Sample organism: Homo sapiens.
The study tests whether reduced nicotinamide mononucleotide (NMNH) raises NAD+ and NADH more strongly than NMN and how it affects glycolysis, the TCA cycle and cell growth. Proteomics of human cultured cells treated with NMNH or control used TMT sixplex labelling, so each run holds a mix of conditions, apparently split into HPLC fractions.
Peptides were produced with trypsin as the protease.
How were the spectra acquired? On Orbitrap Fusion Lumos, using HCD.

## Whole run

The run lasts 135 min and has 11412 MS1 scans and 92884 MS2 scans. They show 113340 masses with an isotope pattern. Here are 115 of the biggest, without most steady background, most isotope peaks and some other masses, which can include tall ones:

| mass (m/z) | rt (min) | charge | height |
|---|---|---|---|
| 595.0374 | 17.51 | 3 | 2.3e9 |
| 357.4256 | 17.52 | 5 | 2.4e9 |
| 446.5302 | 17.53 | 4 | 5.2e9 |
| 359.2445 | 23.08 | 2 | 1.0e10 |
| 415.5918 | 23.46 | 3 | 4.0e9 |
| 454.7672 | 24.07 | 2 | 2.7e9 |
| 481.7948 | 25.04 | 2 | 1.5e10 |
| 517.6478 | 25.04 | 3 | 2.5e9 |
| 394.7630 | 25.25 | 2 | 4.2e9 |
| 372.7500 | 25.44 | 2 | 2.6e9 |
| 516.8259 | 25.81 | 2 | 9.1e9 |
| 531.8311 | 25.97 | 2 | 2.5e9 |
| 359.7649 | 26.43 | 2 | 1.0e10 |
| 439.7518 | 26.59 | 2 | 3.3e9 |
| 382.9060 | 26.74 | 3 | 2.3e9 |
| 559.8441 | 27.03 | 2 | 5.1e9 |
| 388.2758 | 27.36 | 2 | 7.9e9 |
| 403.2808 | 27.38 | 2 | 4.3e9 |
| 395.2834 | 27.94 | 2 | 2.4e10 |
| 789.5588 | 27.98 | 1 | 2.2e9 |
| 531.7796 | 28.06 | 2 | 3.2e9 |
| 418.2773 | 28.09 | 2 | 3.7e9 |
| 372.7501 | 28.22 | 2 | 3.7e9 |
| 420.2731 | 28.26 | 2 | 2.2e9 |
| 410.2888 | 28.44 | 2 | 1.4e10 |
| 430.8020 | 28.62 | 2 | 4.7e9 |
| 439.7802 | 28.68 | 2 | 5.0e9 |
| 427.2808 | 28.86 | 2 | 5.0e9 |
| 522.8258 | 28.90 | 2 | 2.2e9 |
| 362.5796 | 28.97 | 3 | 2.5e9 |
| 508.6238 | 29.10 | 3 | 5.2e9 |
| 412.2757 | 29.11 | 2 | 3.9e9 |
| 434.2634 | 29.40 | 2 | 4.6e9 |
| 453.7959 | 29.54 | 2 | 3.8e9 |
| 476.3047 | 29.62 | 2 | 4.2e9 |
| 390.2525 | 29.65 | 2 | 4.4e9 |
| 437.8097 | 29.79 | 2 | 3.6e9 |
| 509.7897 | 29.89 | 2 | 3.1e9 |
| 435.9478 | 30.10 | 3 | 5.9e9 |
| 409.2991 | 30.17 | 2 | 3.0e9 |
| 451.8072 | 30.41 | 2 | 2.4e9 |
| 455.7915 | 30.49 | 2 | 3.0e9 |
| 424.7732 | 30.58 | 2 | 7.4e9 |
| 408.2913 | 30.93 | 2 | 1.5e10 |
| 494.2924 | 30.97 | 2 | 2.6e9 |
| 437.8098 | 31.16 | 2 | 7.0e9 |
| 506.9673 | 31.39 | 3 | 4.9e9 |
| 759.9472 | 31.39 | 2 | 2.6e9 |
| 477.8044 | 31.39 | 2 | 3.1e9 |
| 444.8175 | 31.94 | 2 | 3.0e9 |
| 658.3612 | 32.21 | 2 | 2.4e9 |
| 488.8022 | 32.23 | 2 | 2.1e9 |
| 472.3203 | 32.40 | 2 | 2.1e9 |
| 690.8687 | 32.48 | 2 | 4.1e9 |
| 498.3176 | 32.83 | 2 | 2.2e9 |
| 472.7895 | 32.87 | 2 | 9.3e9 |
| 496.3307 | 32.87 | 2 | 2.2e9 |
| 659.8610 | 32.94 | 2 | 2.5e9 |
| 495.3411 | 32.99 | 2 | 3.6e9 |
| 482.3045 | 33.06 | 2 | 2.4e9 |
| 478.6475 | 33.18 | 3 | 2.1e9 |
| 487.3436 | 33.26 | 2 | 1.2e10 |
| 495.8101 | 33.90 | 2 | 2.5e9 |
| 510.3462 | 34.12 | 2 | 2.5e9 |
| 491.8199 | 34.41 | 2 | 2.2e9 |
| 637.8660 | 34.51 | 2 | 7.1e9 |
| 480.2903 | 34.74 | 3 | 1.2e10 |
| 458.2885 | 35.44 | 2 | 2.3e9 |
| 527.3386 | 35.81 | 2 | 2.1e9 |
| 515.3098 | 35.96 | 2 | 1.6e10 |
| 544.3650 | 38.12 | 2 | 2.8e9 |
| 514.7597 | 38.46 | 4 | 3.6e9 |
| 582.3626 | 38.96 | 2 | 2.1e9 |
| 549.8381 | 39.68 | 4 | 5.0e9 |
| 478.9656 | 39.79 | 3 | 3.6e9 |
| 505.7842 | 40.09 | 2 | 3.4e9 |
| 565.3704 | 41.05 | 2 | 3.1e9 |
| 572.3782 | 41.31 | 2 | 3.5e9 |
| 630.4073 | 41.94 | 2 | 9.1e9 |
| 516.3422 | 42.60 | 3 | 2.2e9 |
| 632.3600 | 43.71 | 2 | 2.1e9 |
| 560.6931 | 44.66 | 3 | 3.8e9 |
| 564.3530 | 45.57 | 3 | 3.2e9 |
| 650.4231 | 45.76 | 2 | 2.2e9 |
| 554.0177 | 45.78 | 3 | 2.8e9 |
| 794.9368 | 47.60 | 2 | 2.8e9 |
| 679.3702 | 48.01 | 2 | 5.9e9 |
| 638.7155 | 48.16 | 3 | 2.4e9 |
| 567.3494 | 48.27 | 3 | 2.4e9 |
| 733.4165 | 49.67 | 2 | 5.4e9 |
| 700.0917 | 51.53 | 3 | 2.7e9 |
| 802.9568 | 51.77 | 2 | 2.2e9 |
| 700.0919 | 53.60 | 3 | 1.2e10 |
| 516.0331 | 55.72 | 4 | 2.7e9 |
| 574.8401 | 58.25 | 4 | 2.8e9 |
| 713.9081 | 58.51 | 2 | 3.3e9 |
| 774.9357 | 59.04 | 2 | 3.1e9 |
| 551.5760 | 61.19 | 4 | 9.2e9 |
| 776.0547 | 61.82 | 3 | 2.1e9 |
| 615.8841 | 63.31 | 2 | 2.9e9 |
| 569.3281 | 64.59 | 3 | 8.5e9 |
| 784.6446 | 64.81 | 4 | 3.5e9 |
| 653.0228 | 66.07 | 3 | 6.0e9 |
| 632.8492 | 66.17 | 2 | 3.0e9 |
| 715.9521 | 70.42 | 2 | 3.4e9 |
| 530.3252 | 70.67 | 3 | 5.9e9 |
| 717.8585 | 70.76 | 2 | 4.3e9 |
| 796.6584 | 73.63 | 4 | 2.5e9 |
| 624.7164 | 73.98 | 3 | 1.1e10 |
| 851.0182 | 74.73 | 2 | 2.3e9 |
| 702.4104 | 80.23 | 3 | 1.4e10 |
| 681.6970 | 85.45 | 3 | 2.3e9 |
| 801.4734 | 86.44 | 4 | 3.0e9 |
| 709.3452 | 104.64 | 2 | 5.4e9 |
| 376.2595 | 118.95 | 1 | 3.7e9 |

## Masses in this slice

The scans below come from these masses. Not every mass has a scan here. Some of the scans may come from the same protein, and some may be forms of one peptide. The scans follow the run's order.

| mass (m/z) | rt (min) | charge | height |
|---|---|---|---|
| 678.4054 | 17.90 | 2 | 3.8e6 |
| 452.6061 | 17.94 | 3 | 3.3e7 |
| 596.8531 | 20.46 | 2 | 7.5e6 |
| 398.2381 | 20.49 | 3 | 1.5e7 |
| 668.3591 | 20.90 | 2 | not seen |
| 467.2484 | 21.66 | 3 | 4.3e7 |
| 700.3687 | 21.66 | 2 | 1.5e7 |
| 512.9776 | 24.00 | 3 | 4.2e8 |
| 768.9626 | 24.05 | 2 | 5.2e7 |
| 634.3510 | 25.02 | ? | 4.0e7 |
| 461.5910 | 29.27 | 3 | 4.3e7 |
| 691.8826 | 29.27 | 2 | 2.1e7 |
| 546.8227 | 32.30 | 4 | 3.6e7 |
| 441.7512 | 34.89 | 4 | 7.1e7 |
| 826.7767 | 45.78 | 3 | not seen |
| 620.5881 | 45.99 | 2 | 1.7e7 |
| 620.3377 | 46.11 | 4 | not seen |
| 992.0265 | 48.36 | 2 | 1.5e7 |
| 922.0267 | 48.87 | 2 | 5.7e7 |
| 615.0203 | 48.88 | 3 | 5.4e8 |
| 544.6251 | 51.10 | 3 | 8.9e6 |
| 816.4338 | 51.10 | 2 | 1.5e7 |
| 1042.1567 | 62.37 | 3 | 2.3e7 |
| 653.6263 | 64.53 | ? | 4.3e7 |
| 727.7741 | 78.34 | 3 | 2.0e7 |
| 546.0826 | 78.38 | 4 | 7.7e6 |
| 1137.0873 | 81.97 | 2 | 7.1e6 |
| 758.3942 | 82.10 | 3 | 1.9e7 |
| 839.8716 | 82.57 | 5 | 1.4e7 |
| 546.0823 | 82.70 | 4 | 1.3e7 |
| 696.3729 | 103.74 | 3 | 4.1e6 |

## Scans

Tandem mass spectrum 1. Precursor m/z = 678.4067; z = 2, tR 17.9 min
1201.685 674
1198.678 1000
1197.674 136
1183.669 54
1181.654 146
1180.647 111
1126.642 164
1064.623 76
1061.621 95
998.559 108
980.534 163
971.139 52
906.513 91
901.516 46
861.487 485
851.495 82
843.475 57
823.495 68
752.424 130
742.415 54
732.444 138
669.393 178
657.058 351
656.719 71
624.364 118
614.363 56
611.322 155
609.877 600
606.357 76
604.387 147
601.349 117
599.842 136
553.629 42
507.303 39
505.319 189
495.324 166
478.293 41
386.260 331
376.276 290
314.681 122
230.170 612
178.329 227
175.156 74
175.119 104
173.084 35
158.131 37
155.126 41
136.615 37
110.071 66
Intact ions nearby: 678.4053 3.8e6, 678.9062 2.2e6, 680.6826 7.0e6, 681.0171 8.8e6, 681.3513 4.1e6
Matches:
* HK(+229.16)EQVEK(+229.16): near certain
Source protein: ELKS/Rab6-interacting/CAST family member 1 (ERC1, Q8IUD2)
Fragment matches: 230.170 [intact tag], 609.877 [y6(2+)], 861.487 [y5], 376.276 [y1], 505.319 [y2], 669.393 [p-H2O(2+)], 495.324 [b2], 980.534 [b6], 604.387 [y3], 732.444 [y4], 752.424 [b4], 624.364 [b3], 851.495 [b5], 606.357 [b3-H2O], 823.495 [a5], 110.071 [imm H], 843.475 [y5-H2O], 478.293 [b2-NH3]

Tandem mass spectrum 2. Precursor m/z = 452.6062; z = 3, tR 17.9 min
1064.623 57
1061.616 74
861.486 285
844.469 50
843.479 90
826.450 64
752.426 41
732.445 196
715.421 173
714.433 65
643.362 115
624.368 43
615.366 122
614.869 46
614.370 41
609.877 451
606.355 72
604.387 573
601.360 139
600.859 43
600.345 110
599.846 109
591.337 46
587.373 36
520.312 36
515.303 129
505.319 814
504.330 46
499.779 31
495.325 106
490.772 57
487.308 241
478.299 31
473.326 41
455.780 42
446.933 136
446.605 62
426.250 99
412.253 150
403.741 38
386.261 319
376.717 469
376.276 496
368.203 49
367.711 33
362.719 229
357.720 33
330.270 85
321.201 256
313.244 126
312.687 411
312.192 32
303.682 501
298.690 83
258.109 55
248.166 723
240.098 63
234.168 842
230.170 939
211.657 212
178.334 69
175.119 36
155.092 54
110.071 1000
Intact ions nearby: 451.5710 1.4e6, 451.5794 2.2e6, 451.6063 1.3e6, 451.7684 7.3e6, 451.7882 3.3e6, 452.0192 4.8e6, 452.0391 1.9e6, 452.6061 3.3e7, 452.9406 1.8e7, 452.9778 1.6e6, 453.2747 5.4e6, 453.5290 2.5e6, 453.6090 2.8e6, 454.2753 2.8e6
Same neutral mass as scan 1, at another charge and at about the same time. The peaks in common include that scan's b3, b4, y1, y2, y3, y4, y5 and y6(2+).
Matches:
* HK(+229.16)EQVEK(+229.16): near certain
Source protein: ELKS/Rab6-interacting/CAST family member 1 (ERC1, Q8IUD2)
Fragment matches: 110.071 [imm H], 230.170 [intact tag], 505.319 [y2], 248.166 [b2(2+)], 604.387 [y3], 303.682 [b3-H2O(2+)], 376.276 [y1], 376.717 [b4(2+)], 609.877 [y6(2+)], 312.687 [b3(2+)], 861.486 [y5], 487.308 [y2-H2O], 732.445 [y4], 715.421 [y4-NH3], 601.360 [y6-NH3(2+)], 446.933 [p-NH3(3+)], 615.366 [int. K(+229.16)EQ], 495.325 [b2], 426.250 [b5(2+)], 843.479 [y5-H2O], 606.355 [b3-H2O], 714.433 [y4-H2O], 240.098 [int. EQ-H2O], 446.605 [p-H2O(3+)], 490.772 [b6(2+)], 258.109 [int. EQ], 844.469 [y5-NH3], 368.203 [b4-NH3(2+)], 624.368 [b3], 752.426 [b4], 357.720 [y4-H2O(2+)], 367.711 [b4-H2O(2+)], 478.299 [b2-NH3]

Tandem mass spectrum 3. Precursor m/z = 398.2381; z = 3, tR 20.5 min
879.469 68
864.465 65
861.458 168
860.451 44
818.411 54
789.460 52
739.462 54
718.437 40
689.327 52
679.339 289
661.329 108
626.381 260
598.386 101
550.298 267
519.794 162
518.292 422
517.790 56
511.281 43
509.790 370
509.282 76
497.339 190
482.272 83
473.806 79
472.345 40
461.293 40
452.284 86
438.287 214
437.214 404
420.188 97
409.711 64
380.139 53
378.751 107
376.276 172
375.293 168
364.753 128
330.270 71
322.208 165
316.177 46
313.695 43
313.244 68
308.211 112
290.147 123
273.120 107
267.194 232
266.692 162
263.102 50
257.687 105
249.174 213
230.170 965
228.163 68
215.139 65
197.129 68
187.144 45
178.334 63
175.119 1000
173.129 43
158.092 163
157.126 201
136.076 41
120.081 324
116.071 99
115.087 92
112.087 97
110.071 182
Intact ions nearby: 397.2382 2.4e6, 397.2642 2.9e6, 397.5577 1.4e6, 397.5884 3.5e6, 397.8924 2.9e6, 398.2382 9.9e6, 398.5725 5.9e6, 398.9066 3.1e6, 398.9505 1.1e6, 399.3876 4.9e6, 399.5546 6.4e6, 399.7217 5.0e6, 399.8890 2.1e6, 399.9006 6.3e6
Matches:
* (+229.16)-KREIFDR: very likely
Source protein: DnaJ homolog subfamily B member 1 (DNAJB1, P25685)
Fragment matches: 175.119 [y1], 230.170 [intact tag], 437.214 [y3], 120.081 [imm F], 679.339 [y5], 550.298 [y4], 626.381 [b3-NH3], 249.174 [b2-NH3(2+)], 497.339 [b2-NH3], 322.208 [b3(2+)], 158.092 [y1-NH3], 290.147 [y2], 661.329 [y5-H2O], 273.120 [y2-NH3], 378.751 [b4(2+)], 257.687 [b2(2+)], 420.188 [y3-NH3], 112.087 [imm R-NH3], 452.284 [b5(2+)], 330.270 [a1], 409.711 [y6-NH3(2+)], 739.462 [b4-NH3], 818.411 [y6-NH3], 263.102 [int. FD], 313.695 [b3-NH3(2+)]

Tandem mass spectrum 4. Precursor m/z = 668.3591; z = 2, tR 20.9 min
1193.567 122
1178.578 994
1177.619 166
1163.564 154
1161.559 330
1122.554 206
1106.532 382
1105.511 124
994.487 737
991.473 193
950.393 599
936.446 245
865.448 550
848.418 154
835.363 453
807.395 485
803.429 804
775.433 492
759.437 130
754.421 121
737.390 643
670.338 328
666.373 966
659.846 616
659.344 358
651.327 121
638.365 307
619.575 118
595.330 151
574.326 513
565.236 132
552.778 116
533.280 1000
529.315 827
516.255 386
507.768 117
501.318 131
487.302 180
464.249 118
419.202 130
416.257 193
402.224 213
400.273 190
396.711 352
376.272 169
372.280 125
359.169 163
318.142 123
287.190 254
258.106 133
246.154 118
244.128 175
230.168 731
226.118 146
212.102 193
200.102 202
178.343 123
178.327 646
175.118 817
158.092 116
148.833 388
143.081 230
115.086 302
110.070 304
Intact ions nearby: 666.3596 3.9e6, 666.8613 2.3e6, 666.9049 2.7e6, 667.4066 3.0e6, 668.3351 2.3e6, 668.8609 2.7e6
Matches:
* (+229.16)-GIEHHPNFR: near certain
Source protein: Bifunctional UDP-N-acetylglucosamine 2-epimerase/N-acetylmannosamine kinase (GNE, Q9Y223)
Fragment matches: 533.280 [y4], 666.373 [b4], 529.315 [b3], 175.118 [y1], 803.429 [b5], 230.168 [intact tag], 659.846 [p-NH3(2+)], 775.433 [a5], 807.395 [y6], 516.255 [y4-NH3], 659.344 [p-H2O(2+)], 670.338 [y5], 110.070 [imm H], 287.190 [b1], 936.446 [y7], 402.224 [b5(2+)], 400.273 [b2], 359.169 [int. PNF], 501.318 [a3], 419.202 [y3-NH3], 372.280 [a2], 507.768 [b7(2+)], 158.092 [y1-NH3]

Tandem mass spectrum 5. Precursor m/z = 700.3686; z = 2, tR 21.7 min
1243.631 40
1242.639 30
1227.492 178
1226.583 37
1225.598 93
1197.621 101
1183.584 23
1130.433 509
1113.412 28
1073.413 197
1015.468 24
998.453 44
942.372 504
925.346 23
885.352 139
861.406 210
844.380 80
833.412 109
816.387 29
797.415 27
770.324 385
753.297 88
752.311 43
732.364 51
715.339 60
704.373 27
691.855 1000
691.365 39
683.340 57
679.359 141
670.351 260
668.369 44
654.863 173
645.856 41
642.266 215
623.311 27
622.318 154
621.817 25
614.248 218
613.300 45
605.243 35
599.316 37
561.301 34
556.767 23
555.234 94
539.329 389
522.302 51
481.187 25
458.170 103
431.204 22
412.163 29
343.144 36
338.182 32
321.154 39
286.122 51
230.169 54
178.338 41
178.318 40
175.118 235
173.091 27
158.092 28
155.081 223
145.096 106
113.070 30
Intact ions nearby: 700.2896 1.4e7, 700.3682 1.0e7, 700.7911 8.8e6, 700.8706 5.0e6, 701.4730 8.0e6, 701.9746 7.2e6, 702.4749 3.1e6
Matches:
* (+229.16)-GC(+57.02)REEPGPLR: near certain
Source protein: Endonuclease III-like protein 1 (NTHL1, P78549)
Fragment matches: 691.855 [p-NH3(2+)], 539.329 [y5], 175.118 [y1], 861.406 [b5], 833.412 [a5], 1197.621 [a9], 1225.598 [b9], 844.380 [b5-NH3], 715.339 [b4-NH3], 230.169 [intact tag], 732.364 [b4], 522.302 [y5-NH3], 613.300 [b9(2+)], 668.369 [y6], 998.453 [b7-NH3], 691.365 [p-H2O(2+)], 158.092 [y1-NH3], 797.415 [y7], 1015.468 [b7], 556.767 [b8(2+)], 431.204 [b5(2+)]

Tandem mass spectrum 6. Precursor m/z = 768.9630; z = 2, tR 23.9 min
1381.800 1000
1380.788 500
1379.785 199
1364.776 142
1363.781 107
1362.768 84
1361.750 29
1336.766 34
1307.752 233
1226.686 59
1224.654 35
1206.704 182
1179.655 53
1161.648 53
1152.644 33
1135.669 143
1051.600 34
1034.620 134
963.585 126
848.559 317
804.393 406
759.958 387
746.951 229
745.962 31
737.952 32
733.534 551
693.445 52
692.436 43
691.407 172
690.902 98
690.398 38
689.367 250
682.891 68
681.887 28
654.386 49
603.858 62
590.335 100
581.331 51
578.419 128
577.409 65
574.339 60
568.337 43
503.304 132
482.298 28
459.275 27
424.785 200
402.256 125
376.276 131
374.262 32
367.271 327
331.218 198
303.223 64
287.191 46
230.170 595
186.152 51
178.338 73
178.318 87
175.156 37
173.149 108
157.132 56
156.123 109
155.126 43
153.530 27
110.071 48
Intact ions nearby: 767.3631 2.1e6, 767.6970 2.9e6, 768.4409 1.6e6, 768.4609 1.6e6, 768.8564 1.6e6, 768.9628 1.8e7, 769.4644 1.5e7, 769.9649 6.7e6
Matches:
* (+229.16)-TATADDK(+229.16)K(+229.16): near certain
Source protein: Transcription factor BTF3 (BTF3, P20290) (or a close relative)
Fragment matches: 230.170 [intact tag], 733.534 [y2], 804.393 [b6], 759.958 [p-H2O(2+)], 848.559 [y3], 689.367 [b5], 331.218 [b1], 1206.704 [y7], 1135.669 [y6], 1034.620 [y5], 503.304 [b3], 376.276 [y1], 963.585 [y4], 402.256 [b2], 303.223 [a1], 603.858 [y7(2+)], 574.339 [b4], 1161.648 [b7], 581.331 [b7(2+)], 568.337 [y6(2+)], 374.262 [a2], 482.298 [y4(2+)]

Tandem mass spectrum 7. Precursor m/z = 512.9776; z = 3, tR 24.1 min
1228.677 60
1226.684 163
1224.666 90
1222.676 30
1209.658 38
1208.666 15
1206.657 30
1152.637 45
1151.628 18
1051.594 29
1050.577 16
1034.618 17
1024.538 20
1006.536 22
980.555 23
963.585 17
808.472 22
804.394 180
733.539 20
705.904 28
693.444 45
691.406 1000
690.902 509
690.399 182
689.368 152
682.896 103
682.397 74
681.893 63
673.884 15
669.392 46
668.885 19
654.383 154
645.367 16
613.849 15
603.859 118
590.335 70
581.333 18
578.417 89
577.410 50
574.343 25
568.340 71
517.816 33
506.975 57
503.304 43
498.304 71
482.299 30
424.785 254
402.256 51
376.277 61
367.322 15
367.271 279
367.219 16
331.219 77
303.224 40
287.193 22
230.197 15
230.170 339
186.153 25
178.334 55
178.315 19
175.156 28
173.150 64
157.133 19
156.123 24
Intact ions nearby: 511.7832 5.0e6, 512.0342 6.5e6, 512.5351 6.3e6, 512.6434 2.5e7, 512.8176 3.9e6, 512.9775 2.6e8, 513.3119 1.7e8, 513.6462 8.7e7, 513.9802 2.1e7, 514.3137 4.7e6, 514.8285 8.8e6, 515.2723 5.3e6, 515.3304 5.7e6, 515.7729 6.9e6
The same neutral mass as scan 6, in a different charge state and at about the same time. Shared peaks include scan 6's b7(2+), y1, y2, y4, y4(2+), y5, y6(2+) and y7(2+).
Matches:
* (+229.16)-TATADDK(+229.16)K(+229.16): near certain
Source protein: Transcription factor BTF3 (BTF3, P20290) (or a close relative)
Fragment matches: 230.170 [intact tag], 367.271 [y2(2+)], 424.785 [y3(2+)], 804.394 [b6], 689.368 [b5], 603.859 [y7(2+)], 331.219 [b1], 568.340 [y6(2+)], 376.277 [y1], 506.975 [p-H2O(3+)], 402.256 [b2], 503.304 [b3], 303.224 [a1], 517.816 [y5(2+)], 482.299 [y4(2+)], 574.343 [b4], 733.539 [y2], 581.333 [b7(2+)], 963.585 [y4], 1034.618 [y5]

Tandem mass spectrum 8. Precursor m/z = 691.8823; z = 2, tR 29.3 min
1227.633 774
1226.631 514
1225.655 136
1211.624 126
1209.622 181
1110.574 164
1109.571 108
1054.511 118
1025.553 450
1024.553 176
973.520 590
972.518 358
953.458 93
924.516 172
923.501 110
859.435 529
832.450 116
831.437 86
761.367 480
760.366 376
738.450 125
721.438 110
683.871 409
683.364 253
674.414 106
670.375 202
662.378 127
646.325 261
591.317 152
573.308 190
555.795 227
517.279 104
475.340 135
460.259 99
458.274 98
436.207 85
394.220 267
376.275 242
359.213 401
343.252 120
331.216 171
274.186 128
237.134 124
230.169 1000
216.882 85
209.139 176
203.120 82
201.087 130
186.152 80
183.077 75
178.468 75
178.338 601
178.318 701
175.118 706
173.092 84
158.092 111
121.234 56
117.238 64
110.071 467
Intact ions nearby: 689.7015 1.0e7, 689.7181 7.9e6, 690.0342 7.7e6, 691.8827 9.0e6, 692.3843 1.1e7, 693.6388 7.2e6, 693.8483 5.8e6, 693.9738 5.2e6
Matches:
* (+229.16)-ETGENVLHVR: near certain
Source protein: Bifunctional UDP-N-acetylglucosamine 2-epimerase/N-acetylmannosamine kinase (GNE, Q9Y223)
Fragment matches: 230.169 [intact tag], 175.118 [y1], 859.435 [b6], 110.071 [imm H], 683.871 [p-NH3(2+)+i], 359.213 [b1], 760.366 [b5], 972.518 [b7], 394.220 [y3-NH3], 646.325 [b4], 683.364 [p-NH3(2+)], 1024.553 [y9], 331.216 [a1], 274.186 [y2], 158.092 [y1-NH3], 923.501 [y8], 1109.571 [b8], 517.279 [b3], 460.259 [b2], 831.437 [a6]

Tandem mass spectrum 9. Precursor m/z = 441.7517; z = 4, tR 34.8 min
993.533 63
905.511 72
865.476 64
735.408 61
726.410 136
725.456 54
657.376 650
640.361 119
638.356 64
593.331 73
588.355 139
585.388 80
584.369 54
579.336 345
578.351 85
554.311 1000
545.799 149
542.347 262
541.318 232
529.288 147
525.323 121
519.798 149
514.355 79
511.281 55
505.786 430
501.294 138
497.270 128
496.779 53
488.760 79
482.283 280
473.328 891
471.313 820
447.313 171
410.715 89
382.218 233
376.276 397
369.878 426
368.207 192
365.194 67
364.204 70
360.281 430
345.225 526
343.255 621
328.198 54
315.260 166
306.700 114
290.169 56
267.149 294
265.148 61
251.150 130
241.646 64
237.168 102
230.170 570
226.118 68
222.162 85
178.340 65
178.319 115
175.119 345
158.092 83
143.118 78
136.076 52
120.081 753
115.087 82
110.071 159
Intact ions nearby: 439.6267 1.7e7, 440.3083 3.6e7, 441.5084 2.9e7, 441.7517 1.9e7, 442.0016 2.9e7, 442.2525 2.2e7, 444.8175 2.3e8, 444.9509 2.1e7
Matches:
* (+229.16)-LQADPQRFPHGIR: near certain
Source protein: Alpha-galactosidase A (GLA, P06280)
Fragment matches: 554.311 [y9(2+)], 471.313 [b2], 120.081 [imm F], 657.376 [b4], 343.255 [b1], 230.170 [intact tag], 345.225 [y3], 505.786 [y8(2+)], 369.878 [y9(3+)], 175.119 [y1], 579.336 [y5], 482.283 [y4], 542.347 [b3], 382.218 [int. PQR], 315.260 [a1], 110.071 [imm H], 519.798 [b7(2+)], 545.799 [y9-NH3(2+)], 529.288 [int. PQRF], 726.410 [y6], 497.270 [y8-NH3(2+)], 525.323 [b3-NH3], 158.092 [y1-NH3], 514.355 [a3], 593.331 [b8(2+)], 226.118 [int. PQ], 241.646 [y4(2+)], 993.533 [y8-NH3], 290.169 [y5(2+)], 511.281 [b7-NH3(2+)], 328.198 [y3-NH3]

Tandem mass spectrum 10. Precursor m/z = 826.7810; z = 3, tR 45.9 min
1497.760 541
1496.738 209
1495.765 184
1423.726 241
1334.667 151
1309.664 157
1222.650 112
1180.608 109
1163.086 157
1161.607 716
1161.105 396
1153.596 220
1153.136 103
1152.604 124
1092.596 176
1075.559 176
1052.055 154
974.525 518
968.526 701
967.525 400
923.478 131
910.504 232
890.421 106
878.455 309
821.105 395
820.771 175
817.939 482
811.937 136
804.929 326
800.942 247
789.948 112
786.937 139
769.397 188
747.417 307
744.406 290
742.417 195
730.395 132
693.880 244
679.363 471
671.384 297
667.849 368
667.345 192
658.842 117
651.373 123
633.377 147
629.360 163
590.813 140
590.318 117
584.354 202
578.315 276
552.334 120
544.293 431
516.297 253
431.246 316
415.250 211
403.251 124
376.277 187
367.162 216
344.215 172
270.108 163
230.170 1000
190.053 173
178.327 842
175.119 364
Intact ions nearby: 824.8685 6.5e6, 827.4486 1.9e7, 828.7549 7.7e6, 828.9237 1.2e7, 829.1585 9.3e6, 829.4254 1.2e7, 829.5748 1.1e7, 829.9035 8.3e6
Matches:
* (+229.16)-GQEPQMK(+229.16)ETIMNQEK(+229.16): near certain
Source protein: Transcription factor BTF3 (BTF3, P20290)
Fragment matches: 230.170 [intact tag], 974.525 [y6-NH3], 544.293 [b3], 821.105 [p-NH3(3+)], 878.455 [y5], 747.417 [y4], 744.406 [b9(2+)], 516.297 [a3], 800.942 [b10(2+)], 693.880 [b8(2+)], 910.504 [y11-H2O(2+)], 415.250 [b2], 769.397 [b5], 376.277 [y1], 1075.559 [y7-NH3], 1092.596 [y7], 820.771 [p-H2O(3+)], 629.360 [b7(2+)], 1052.055 [b14(2+)], 633.377 [y3], 730.395 [y4-NH3], 923.478 [b12(2+)], 789.948 [y9(2+)]

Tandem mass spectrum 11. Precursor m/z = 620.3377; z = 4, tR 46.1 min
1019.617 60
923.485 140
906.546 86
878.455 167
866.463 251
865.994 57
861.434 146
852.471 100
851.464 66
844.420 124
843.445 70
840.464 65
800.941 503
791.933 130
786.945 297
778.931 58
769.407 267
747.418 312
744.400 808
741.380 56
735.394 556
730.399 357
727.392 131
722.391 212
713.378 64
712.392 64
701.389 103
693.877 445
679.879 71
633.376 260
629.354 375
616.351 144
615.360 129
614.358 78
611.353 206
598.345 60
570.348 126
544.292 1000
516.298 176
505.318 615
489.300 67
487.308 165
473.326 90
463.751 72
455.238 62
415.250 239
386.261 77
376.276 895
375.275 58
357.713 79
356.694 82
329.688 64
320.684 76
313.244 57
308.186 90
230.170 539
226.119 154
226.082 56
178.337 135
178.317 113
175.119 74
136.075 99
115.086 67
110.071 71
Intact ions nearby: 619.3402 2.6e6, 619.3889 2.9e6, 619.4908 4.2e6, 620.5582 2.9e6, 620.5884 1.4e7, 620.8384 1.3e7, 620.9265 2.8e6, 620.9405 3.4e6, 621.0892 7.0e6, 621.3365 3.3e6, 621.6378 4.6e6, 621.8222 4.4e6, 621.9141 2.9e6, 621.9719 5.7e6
Same neutral mass as scan 10, at another charge and at about the same time. Recurring here: that scan's b8(2+), b9(2+), b10(2+), b12(2+), y1, y3, y4 and y5.
Matches:
* (+229.16)-GQEPQMK(+229.16)ETIMNQEK(+229.16): near certain
Source protein: Transcription factor BTF3 (BTF3, P20290)
Fragment matches: 544.292 [b3], 376.276 [y1], 744.400 [b9(2+)], 505.318 [y2], 735.394 [b9-H2O(2+)], 230.170 [intact tag], 800.941 [b10(2+)], 693.877 [b8(2+)], 629.354 [b7(2+)], 730.399 [y4-NH3], 747.418 [y4], 769.407 [b5], 633.376 [y3], 866.463 [b11(2+)], 415.250 [b2], 516.298 [a3], 878.455 [y5], 487.308 [y2-H2O], 226.119 [int. PQ], 861.434 [y5-NH3], 616.351 [y3-NH3], 923.485 [b12(2+)], 791.933 [b10-H2O(2+)], 615.360 [y3-H2O], 308.186 [y3-H2O(2+)]

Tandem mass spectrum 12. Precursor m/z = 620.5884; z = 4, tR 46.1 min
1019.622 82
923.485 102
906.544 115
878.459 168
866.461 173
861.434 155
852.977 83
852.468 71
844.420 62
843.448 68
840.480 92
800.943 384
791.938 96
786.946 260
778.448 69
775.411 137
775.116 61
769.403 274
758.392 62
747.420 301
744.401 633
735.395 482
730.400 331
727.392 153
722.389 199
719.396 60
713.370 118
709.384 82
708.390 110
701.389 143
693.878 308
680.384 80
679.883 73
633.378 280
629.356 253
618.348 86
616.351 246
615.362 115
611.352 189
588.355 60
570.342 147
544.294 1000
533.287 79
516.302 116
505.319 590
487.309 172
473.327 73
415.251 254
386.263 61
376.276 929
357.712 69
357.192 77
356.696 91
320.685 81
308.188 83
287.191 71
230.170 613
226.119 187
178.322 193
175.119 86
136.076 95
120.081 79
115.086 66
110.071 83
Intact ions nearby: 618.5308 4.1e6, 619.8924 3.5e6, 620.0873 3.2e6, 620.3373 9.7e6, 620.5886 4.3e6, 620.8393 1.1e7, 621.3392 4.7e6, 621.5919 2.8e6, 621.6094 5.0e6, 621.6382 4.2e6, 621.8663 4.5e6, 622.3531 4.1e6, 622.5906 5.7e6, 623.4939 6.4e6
Matches:
* (+229.16)-GQEPQMK(+229.16)ETIMNQEK(+229.16) picked at isotope +1: near certain
Source protein: Transcription factor BTF3 (BTF3, P20290)
Fragment matches: 544.294 [b3], 376.276 [y1], 744.401 [b9(2+)], 230.170 [intact tag], 505.319 [y2], 735.395 [b9-H2O(2+)], 800.943 [b10(2+)], 730.400 [y4-NH3], 693.878 [b8(2+)], 747.420 [y4], 633.378 [y3], 769.403 [b5], 415.251 [b2], 629.356 [b7(2+)], 616.351 [y3-NH3], 226.119 [int. PQ], 866.461 [b11(2+)], 487.309 [y2-H2O], 878.459 [y5], 861.434 [y5-NH3], 570.342 [int. K(+229.16)ET-H2O], 516.302 [a3], 615.362 [y3-H2O], 923.485 [b12(2+)], 791.938 [b10-H2O(2+)], 618.348 [int. MK(+229.16)E], 308.188 [y3-H2O(2+)], 287.191 [b1], 719.396 [int. MK(+229.16)ET], 588.355 [int. K(+229.16)ET]

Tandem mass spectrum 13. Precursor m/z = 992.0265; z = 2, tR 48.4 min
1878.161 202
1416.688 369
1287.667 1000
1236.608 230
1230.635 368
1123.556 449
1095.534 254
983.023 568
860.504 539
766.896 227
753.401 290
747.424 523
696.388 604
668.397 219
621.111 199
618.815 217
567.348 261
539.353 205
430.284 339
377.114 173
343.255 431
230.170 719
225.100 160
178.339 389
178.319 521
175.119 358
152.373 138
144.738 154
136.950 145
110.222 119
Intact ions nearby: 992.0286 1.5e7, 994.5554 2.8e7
Matches:
* (+229.16)-LSHEGPGSELPAGALYR: near certain
Source protein: Dynactin subunit 1 (DCTN1, Q14203)
Fragment matches: 1287.667 [y13], 230.170 [intact tag], 696.388 [b4], 983.023 [p-H2O(2+)], 860.504 [y8], 747.424 [y7], 1123.556 [b9], 343.255 [b1], 1416.688 [y14], 1230.635 [y12], 175.119 [y1], 430.284 [b2], 753.401 [b5], 567.348 [b3], 766.896 [b14(2+)], 668.397 [a4], 618.815 [b10(2+)], 539.353 [a3], 225.100 [int. SH]

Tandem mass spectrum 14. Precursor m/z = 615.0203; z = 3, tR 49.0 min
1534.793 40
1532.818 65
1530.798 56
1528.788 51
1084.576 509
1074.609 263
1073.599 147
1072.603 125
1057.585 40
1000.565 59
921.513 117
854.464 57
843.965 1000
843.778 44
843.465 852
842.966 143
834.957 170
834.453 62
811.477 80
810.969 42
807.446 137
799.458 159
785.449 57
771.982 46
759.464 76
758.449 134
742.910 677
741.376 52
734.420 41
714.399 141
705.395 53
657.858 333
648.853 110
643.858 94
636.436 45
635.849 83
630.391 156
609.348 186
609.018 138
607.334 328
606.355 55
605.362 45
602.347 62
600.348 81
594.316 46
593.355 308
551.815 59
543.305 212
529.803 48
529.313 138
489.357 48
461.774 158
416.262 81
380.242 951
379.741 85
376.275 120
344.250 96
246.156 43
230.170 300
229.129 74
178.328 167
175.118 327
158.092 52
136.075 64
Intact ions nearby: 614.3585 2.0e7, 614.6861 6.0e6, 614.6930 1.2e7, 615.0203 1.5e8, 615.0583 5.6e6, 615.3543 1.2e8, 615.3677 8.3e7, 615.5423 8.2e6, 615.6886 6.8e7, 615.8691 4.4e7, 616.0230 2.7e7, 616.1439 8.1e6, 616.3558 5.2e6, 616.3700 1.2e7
Matches:
* (+229.16)-GK(+229.16)DYYQTLGLAR: near certain
Source protein: DnaJ homolog subfamily B member 1 (DNAJB1, P25685)
Fragment matches: 380.242 [b3(2+)], 742.910 [b9(2+)], 1084.576 [y9], 657.858 [b7(2+)], 607.334 [b6(2+)], 175.118 [y1], 230.170 [intact tag], 543.305 [b5(2+)], 609.348 [p-NH3(3+)], 799.458 [b10(2+)], 461.774 [b4(2+)], 630.391 [y6], 714.399 [b8(2+)], 609.018 [p-H2O(3+)], 758.449 [y7], 921.513 [y8], 648.853 [b7-H2O(2+)], 416.262 [y4], 229.129 [y2-NH3], 136.075 [imm Y], 705.395 [b8-H2O(2+)], 158.092 [y1-NH3], 246.156 [y2]

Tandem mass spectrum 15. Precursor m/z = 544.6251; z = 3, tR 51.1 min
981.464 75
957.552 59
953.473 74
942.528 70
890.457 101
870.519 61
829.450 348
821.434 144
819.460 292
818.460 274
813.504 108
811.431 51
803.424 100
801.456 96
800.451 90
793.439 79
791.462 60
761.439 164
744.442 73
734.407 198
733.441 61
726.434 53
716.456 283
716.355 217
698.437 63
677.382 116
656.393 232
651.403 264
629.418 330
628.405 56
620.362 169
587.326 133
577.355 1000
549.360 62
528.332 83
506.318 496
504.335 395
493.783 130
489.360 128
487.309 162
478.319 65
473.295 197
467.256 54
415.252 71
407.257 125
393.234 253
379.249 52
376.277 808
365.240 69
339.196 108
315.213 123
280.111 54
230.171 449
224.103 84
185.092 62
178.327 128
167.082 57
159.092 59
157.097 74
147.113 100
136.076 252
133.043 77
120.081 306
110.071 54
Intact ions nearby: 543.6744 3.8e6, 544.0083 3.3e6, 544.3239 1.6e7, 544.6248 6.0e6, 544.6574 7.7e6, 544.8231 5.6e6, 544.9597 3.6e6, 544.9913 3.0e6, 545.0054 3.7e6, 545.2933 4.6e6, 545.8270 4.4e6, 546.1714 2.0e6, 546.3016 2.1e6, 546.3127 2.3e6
Matches:
* (+229.16)-SVGFGGSC(+57.02)FQK(+229.16): near certain
Source protein: UDP-glucose 6-dehydrogenase (UGDH, O60701)
Fragment matches: 376.277 [y1], 230.171 [intact tag], 504.335 [y2], 120.081 [imm F], 651.403 [y3], 734.407 [b6], 473.295 [b3], 620.362 [b4], 487.309 [y2-NH3], 821.434 [b7], 677.382 [b5], 803.424 [b7-H2O], 793.439 [a7], 133.043 [imm C(cam)], 981.464 [b8], 953.473 [a8], 811.431 [y4]

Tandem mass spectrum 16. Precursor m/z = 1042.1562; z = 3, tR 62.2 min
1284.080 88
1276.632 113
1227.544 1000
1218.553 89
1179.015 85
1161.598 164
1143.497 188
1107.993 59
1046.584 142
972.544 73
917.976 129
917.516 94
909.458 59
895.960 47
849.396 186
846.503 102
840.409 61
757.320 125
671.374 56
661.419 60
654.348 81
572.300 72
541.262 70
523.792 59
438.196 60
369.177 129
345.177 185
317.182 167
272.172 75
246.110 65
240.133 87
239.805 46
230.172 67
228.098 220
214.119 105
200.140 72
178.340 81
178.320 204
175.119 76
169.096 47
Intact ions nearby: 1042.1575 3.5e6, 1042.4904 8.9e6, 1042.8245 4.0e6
Matches:
* STGVVNIPAAEC(+57.02)LDEYEDDEAGQK(+229.16)ER: near certain
Source protein: PRKC apoptosis WT1 regulator protein (PAWR, Q96IZ0)
Fragment matches: 1227.544 [y19(2+)], 228.098 [b3-H2O], 1143.497 [y17(2+)], 849.396 [y12(2+)], 345.177 [b4], 317.182 [a4], 1161.598 [y8], 1046.584 [y7], 369.177 [int. PAAE], 1276.632 [y9], 214.119 [int. VN], 846.503 [y5], 1218.553 [y19-H2O(2+)], 1284.080 [y20(2+)], 240.133 [int. PAA], 1179.015 [y18(2+)], 654.348 [b7-NH3], 175.119 [y1], 572.300 [y8-H2O(2+)], 541.262 [b6-NH3], 230.172 [intact tag], 246.110 [b3], 661.419 [y3], 1107.993 [y16(2+)], 523.792 [y7(2+)], 671.374 [b7], 169.096 [int. PA]

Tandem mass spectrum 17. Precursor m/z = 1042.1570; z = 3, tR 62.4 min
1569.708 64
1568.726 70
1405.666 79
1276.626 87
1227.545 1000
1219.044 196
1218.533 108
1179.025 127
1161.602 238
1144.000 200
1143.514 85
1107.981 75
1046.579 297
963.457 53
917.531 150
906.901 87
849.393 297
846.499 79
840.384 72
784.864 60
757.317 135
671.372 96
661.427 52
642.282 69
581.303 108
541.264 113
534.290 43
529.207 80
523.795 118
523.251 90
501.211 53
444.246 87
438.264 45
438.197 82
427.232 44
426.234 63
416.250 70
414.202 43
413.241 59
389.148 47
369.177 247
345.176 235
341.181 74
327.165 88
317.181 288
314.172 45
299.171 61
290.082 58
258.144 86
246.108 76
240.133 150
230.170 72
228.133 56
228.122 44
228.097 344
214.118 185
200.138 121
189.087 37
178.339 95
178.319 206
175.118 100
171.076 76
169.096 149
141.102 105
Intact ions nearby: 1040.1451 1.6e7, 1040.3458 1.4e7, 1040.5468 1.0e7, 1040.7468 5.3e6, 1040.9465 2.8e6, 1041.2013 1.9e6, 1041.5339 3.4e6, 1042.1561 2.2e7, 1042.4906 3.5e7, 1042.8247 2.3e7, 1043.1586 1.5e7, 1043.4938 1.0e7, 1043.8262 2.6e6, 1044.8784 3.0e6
The same precursor as scan 16 and at about the same time. Recurring here: scan 16's y7(2+), y8, y9, y12(2+), y16(2+), y17(2+), y18(2+) and y19(2+).
Matches:
* STGVVNIPAAEC(+57.02)LDEYEDDEAGQK(+229.16)ER: near certain
Source protein: PRKC apoptosis WT1 regulator protein (PAWR, Q96IZ0)
Fragment matches: 1227.545 [y19(2+)], 228.097 [b3-H2O], 1046.579 [y7], 849.393 [y12(2+)], 317.181 [a4], 369.177 [int. PAAE], 1161.602 [y8], 345.176 [b4], 1219.044 [y19-NH3(2+)], 214.118 [int. VN], 240.133 [int. PAA], 917.531 [y6], 169.096 [int. PA], 1179.025 [y18(2+)], 200.138 [int. NI-CO], 523.795 [y7(2+)], 541.264 [b6-NH3], 581.303 [y8(2+)], 1218.533 [y19-H2O(2+)], 141.102 [int. PA-CO], 175.118 [y1], 671.372 [b7], 327.165 [b4-H2O], 444.246 [b5], 1276.626 [y9], 906.901 [y13(2+)], 258.144 [int. TGV], 1143.514 [y17(2+)], 529.207 [int. PAAEC(+57.02)], 1405.666 [y10], 846.499 [y5], 246.108 [b3], 171.076 [b2-H2O], 1107.981 [y16(2+)], 840.384 [y12-H2O(2+)], 230.170 [intact tag], 1568.726 [y11], 416.250 [a5], 426.234 [b5-H2O], 784.864 [y11(2+)], 290.082 [int. EC(+57.02)], 228.133 [int. NI], 963.457 [y14(2+)], 661.427 [y3], 389.148 [int. C(+57.02)LD], 189.087 [b2]

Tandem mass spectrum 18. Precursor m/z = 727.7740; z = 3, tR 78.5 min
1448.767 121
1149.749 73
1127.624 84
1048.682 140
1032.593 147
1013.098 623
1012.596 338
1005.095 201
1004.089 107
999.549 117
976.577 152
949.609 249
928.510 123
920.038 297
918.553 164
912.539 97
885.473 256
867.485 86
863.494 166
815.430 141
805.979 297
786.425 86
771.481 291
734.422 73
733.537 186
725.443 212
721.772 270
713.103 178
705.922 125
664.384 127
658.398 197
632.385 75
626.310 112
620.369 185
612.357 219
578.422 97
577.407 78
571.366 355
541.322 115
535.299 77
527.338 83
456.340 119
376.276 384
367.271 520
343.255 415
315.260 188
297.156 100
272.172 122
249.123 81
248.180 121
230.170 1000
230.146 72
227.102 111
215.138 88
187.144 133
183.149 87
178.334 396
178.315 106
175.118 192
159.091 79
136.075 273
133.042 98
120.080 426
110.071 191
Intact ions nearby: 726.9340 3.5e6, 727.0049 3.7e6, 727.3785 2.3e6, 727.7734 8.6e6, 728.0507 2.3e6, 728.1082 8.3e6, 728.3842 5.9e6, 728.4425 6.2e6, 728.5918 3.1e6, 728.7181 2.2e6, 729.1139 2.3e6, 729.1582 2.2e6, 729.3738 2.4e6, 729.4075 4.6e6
Matches:
* (+229.16)-IIDSLFNTVTDK(+229.16)K(+229.16): near certain
Source protein: UDP-glucose 6-dehydrogenase (UGDH, O60701)
Fragment matches: 230.170 [intact tag], 367.271 [y2(2+)], 120.080 [imm F], 343.255 [b1], 376.276 [y1], 571.366 [b3], 920.038 [y12(2+)], 805.979 [y10(2+)], 771.481 [b5], 721.772 [p-H2O(3+)], 949.609 [y4], 658.398 [b4], 315.260 [a1], 733.537 [y2], 863.494 [y11(2+)], 918.553 [b6], 1032.593 [b7], 1048.682 [y5], 705.922 [y8(2+)], 456.340 [b2], 632.385 [y7(2+)]

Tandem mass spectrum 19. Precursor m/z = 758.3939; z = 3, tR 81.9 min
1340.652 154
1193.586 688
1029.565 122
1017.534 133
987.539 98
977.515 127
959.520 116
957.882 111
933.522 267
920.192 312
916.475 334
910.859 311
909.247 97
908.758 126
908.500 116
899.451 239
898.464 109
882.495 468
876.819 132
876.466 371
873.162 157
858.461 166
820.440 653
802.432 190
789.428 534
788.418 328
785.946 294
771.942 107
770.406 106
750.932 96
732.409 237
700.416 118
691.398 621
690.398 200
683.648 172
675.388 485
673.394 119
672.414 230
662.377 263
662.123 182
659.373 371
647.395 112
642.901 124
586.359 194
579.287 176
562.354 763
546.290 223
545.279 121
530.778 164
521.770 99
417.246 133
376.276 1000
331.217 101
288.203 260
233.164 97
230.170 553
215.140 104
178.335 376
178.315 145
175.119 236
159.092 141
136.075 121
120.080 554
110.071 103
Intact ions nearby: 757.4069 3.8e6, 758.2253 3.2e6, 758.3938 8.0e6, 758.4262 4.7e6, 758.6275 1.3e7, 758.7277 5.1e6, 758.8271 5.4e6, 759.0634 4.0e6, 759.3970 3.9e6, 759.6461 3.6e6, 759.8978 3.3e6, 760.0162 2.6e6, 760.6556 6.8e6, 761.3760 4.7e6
Matches:
* (+229.16)-TSSGLGGSTTDFLEEWK(+229.16): near certain
Source protein: PRKC apoptosis WT1 regulator protein (PAWR, Q96IZ0)
Fragment matches: 376.276 [y1], 562.354 [y2], 1193.586 [b11], 820.440 [y4], 691.398 [y3], 120.080 [imm F], 230.170 [intact tag], 789.428 [b7], 675.388 [b5], 876.466 [b8], 933.522 [y5], 732.409 [b6], 802.432 [y4-H2O], 1340.652 [b12], 159.092 [imm W], 977.515 [b9], 673.394 [y3-H2O], 647.395 [a5], 331.217 [b1]

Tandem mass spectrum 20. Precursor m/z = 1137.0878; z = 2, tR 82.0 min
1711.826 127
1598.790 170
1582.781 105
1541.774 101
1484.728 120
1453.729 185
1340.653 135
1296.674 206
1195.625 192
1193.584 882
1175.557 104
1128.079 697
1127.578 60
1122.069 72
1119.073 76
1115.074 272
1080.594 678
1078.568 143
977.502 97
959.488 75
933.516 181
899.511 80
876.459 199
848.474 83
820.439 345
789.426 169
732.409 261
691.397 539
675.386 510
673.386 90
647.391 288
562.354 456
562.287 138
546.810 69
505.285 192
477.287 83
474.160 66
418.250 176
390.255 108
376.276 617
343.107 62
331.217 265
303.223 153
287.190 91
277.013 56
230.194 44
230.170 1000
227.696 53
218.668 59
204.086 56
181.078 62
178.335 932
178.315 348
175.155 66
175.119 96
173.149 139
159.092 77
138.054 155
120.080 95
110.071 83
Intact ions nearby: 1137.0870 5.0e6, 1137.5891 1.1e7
Same neutral mass as scan 19, at another charge and at about the same time. The peaks in common include scan 19's b9, b11, b12, y1, y2, y3, y4 and y5.
Matches:
* (+229.16)-TSSGLGGSTTDFLEEWK(+229.16): near certain
Source protein: PRKC apoptosis WT1 regulator protein (PAWR, Q96IZ0)
Fragment matches: 230.170 [intact tag], 1193.584 [b11], 1128.079 [p-H2O(2+)], 1080.594 [y6], 376.276 [y1], 691.397 [y3], 675.386 [b5], 562.354 [y2], 820.439 [y4], 647.391 [a5], 331.217 [b1], 732.409 [b6], 1296.674 [y8], 876.459 [b8], 1195.625 [y7], 505.285 [b3], 1453.729 [b13], 933.516 [y5], 418.250 [b2], 1598.790 [y12], 789.426 [b7], 303.223 [a1], 1078.568 [b10], 1340.653 [b12], 1711.826 [b15], 1484.728 [y10], 390.255 [a2], 1582.781 [b14], 1175.557 [b11-H2O], 1541.774 [y11], 977.502 [b9], 120.080 [imm F], 673.386 [y3-H2O], 477.287 [a3], 159.092 [imm W], 959.488 [b9-H2O]

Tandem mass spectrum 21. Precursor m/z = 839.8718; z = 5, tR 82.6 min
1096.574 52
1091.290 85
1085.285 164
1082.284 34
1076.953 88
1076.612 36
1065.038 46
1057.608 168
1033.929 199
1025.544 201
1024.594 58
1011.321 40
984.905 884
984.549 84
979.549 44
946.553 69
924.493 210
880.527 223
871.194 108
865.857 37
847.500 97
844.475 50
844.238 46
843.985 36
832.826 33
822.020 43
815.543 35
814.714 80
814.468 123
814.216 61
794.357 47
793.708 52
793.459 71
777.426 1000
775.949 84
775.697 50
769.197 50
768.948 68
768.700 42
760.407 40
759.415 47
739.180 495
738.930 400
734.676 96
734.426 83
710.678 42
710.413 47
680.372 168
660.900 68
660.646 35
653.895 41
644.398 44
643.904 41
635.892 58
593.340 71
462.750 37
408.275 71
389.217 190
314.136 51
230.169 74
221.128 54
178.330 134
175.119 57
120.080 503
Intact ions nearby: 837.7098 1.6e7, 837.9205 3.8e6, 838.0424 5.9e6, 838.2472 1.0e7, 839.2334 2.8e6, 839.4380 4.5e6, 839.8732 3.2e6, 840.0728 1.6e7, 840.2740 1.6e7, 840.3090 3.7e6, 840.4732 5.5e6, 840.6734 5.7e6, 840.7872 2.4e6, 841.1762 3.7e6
Matches:
* (+229.16)-LK(+229.16)DEVLK(+229.16)ETVSQRPGATVPTDFATFPSSAFLR: very likely
Source protein: Dynactin subunit 1 (DCTN1, Q14203)
Fragment matches: 777.426 [y7], 984.905 [b21(3+)], 120.080 [imm F], 880.527 [b18(3+)], 924.493 [y8], 1025.544 [y9], 1033.929 [b22(3+)], 389.217 [y7(2+)], 680.372 [y6], 1057.608 [b23(3+)], 847.500 [b17(3+)], 1091.290 [b24(3+)], 230.169 [intact tag], 593.340 [y5], 408.275 [b3(2+)], 946.553 [b20(3+)], 175.119 [y1], 1096.574 [y10], 314.136 [int. PTD], 759.415 [y7-H2O], 822.020 [b8(2+)], 760.407 [y7-NH3], 462.750 [y8(2+)], 815.543 [b3]

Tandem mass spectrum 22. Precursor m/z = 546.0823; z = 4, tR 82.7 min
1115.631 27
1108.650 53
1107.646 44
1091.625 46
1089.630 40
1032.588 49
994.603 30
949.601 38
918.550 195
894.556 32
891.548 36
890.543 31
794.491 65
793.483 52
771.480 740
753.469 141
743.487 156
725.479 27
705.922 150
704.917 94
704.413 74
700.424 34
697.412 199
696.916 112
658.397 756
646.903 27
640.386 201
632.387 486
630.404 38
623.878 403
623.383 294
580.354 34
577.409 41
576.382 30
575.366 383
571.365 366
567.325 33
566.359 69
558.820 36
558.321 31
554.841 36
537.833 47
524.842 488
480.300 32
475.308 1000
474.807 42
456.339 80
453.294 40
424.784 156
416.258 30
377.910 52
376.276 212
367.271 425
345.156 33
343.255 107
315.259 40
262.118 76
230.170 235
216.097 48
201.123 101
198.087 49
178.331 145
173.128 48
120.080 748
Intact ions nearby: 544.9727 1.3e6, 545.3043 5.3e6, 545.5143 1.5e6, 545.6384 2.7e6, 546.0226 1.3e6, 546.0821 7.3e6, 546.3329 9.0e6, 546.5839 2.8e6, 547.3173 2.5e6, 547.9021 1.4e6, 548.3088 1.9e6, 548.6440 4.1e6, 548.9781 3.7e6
The same neutral mass as scan 18, at another charge, but 4 min later. Shared peaks include scan 18's b5, b6, b7, y1, y2(2+), y4, y7(2+) and y8(2+).
Matches:
* (+229.16)-IIDSLFNTVTDK(+229.16)K(+229.16): near certain
Source protein: UDP-glucose 6-dehydrogenase (UGDH, O60701)
Fragment matches: 475.308 [y4(2+)], 658.397 [b4], 120.080 [imm F], 771.480 [b5], 524.842 [y5(2+)], 632.387 [y7(2+)], 367.271 [y2(2+)], 623.878 [y7-NH3(2+)], 575.366 [y6(2+)], 571.365 [b3], 623.383 [y7-H2O(2+)], 230.170 [intact tag], 376.276 [y1], 640.386 [b4-H2O], 697.412 [y8-NH3(2+)], 918.550 [b6], 424.784 [y3(2+)], 743.487 [a5], 705.922 [y8(2+)], 753.469 [b5-H2O], 696.916 [y8-H2O(2+)], 343.255 [b1], 201.123 [int. SL], 456.339 [b2], 262.118 [int. FN], 566.359 [y6-H2O(2+)], 198.087 [int. NT-H2O], 1032.588 [b7], 173.128 [int. SL-CO], 216.097 [int. NT], 315.259 [a1], 630.404 [a4], 949.601 [y4], 1115.631 [b8-H2O]

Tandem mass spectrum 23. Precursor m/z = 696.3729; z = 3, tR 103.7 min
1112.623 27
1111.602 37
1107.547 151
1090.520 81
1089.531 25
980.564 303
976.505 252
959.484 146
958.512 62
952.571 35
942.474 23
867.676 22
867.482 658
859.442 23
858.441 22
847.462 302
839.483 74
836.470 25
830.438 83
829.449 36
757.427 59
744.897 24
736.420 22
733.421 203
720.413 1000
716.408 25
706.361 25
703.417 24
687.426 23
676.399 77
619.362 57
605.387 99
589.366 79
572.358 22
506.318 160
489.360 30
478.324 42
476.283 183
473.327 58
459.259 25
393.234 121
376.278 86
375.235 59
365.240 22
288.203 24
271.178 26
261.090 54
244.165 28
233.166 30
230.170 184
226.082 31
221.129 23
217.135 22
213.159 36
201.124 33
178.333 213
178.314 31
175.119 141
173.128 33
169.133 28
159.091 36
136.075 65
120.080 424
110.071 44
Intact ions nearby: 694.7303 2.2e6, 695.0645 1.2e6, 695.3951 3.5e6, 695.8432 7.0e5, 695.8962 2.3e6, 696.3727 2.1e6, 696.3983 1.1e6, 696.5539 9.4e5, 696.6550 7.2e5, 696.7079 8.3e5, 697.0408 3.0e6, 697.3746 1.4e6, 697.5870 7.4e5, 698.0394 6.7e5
Matches:
* (+229.16)-YIVDFLMENGSITSIR: near certain
Source protein: Translation initiation factor eIF2B subunit gamma (EIF2B3, Q9NR50)
Fragment matches: 720.413 [b4], 867.482 [b5], 120.080 [imm F], 980.564 [b6], 847.462 [y8], 976.505 [y9], 733.421 [y7], 230.170 [intact tag], 476.283 [y4], 506.318 [b2], 1107.547 [y10], 959.484 [y9-NH3], 175.119 [y1], 393.234 [b1], 605.387 [b3], 830.438 [y8-NH3], 1090.520 [y10-NH3], 589.366 [y5], 676.399 [y6], 839.483 [a5], 136.075 [imm Y], 375.235 [y3], 261.090 [int. ME], 478.324 [a2], 1111.602 [b7], 213.159 [int. IV], 829.449 [y8-H2O], 952.571 [a6], 201.124 [int. SI], 173.128 [int. SI-CO], 271.178 [y2-NH3], 1089.531 [y10-H2O], 459.259 [y4-NH3], 288.203 [y2], 365.240 [a1]

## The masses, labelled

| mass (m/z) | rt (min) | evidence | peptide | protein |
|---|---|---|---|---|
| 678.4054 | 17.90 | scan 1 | HK(+229.16)EQVEK(+229.16) | ERC1 |
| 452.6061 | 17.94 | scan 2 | HK(+229.16)EQVEK(+229.16) | ERC1 |
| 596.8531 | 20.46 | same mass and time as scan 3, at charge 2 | (+229.16)-KREIFDR | DNAJB1 |
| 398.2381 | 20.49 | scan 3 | (+229.16)-KREIFDR | DNAJB1 |
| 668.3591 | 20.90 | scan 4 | (+229.16)-GIEHHPNFR | GNE |
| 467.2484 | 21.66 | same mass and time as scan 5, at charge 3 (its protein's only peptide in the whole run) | (+229.16)-GC(+57.02)REEPGPLR | NTHL1 (rests on one peptide) |
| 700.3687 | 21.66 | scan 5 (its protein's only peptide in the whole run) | (+229.16)-GC(+57.02)REEPGPLR | NTHL1 (rests on one peptide) |
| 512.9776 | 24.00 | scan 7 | (+229.16)-TATADDK(+229.16)K(+229.16) | BTF3 (or a close relative) |
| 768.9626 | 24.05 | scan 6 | (+229.16)-TATADDK(+229.16)K(+229.16) | BTF3 (or a close relative) |
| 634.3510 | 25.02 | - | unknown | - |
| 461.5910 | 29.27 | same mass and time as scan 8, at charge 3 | (+229.16)-ETGENVLHVR | GNE |
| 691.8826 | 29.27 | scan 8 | (+229.16)-ETGENVLHVR | GNE |
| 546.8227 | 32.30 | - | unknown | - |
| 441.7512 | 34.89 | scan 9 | (+229.16)-LQADPQRFPHGIR | GLA |
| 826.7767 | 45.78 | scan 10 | (+229.16)-GQEPQMK(+229.16)ETIMNQEK(+229.16) | BTF3 |
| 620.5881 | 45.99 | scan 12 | (+229.16)-GQEPQMK(+229.16)ETIMNQEK(+229.16) picked at isotope +1 | BTF3 |
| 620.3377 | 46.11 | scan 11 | (+229.16)-GQEPQMK(+229.16)ETIMNQEK(+229.16) | BTF3 |
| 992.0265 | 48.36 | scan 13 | (+229.16)-LSHEGPGSELPAGALYR | DCTN1 |
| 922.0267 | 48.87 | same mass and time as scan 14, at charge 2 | (+229.16)-GK(+229.16)DYYQTLGLAR | DNAJB1 |
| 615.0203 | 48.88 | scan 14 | (+229.16)-GK(+229.16)DYYQTLGLAR | DNAJB1 |
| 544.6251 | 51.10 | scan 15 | (+229.16)-SVGFGGSC(+57.02)FQK(+229.16) | UGDH |
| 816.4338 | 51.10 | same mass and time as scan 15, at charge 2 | (+229.16)-SVGFGGSC(+57.02)FQK(+229.16) | UGDH |
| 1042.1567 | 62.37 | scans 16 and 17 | STGVVNIPAAEC(+57.02)LDEYEDDEAGQK(+229.16)ER | PAWR |
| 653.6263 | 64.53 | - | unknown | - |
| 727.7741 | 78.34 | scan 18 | (+229.16)-IIDSLFNTVTDK(+229.16)K(+229.16) | UGDH |
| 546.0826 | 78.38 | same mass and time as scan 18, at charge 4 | (+229.16)-IIDSLFNTVTDK(+229.16)K(+229.16) | UGDH |
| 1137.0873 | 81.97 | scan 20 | (+229.16)-TSSGLGGSTTDFLEEWK(+229.16) | PAWR |
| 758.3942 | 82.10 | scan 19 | (+229.16)-TSSGLGGSTTDFLEEWK(+229.16) | PAWR |
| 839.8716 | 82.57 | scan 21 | (+229.16)-LK(+229.16)DEVLK(+229.16)ETVSQRPGATVPTDFATFPSSAFLR | DCTN1 |
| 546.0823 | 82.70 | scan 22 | (+229.16)-IIDSLFNTVTDK(+229.16)K(+229.16) | UGDH |
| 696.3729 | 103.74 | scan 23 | (+229.16)-YIVDFLMENGSITSIR | EIF2B3 |

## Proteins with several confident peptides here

- Scans 3 and 14: 2 peptides of DnaJ homolog subfamily B member 1 (DNAJB1, P25685). These scans cover residues 2-13 and 60-66 of its 340 residues.
- Scans 4 and 8: 2 peptides of Bifunctional UDP-N-acetylglucosamine 2-epimerase/N-acetylmannosamine kinase (GNE, Q9Y223). These scans cover residues 269-277 and 326-335 of its 722 residues.
- Scans 6, 7, 10, 11 and 12: 2 peptides of Transcription factor BTF3 (BTF3, P20290). These scans cover residues 40-54 and 80-87 of its 206 residues. 1 of the peptides could also come from a close relative.
- Scans 13 and 21: 2 peptides of Dynactin subunit 1 (DCTN1, Q14203). These scans cover residues 1134-1150 and 1202-1233 of its 1278 residues.
- Scans 15, 18 and 22: 2 peptides of UDP-glucose 6-dehydrogenase (UGDH, O60701). These scans cover residues 269-279 and 318-330 of its 494 residues.
- Scans 16, 17, 19 and 20: 2 peptides of PRKC apoptosis WT1 regulator protein (PAWR, Q96IZ0). These scans cover residues 8-24 and 162-187 of its 340 residues.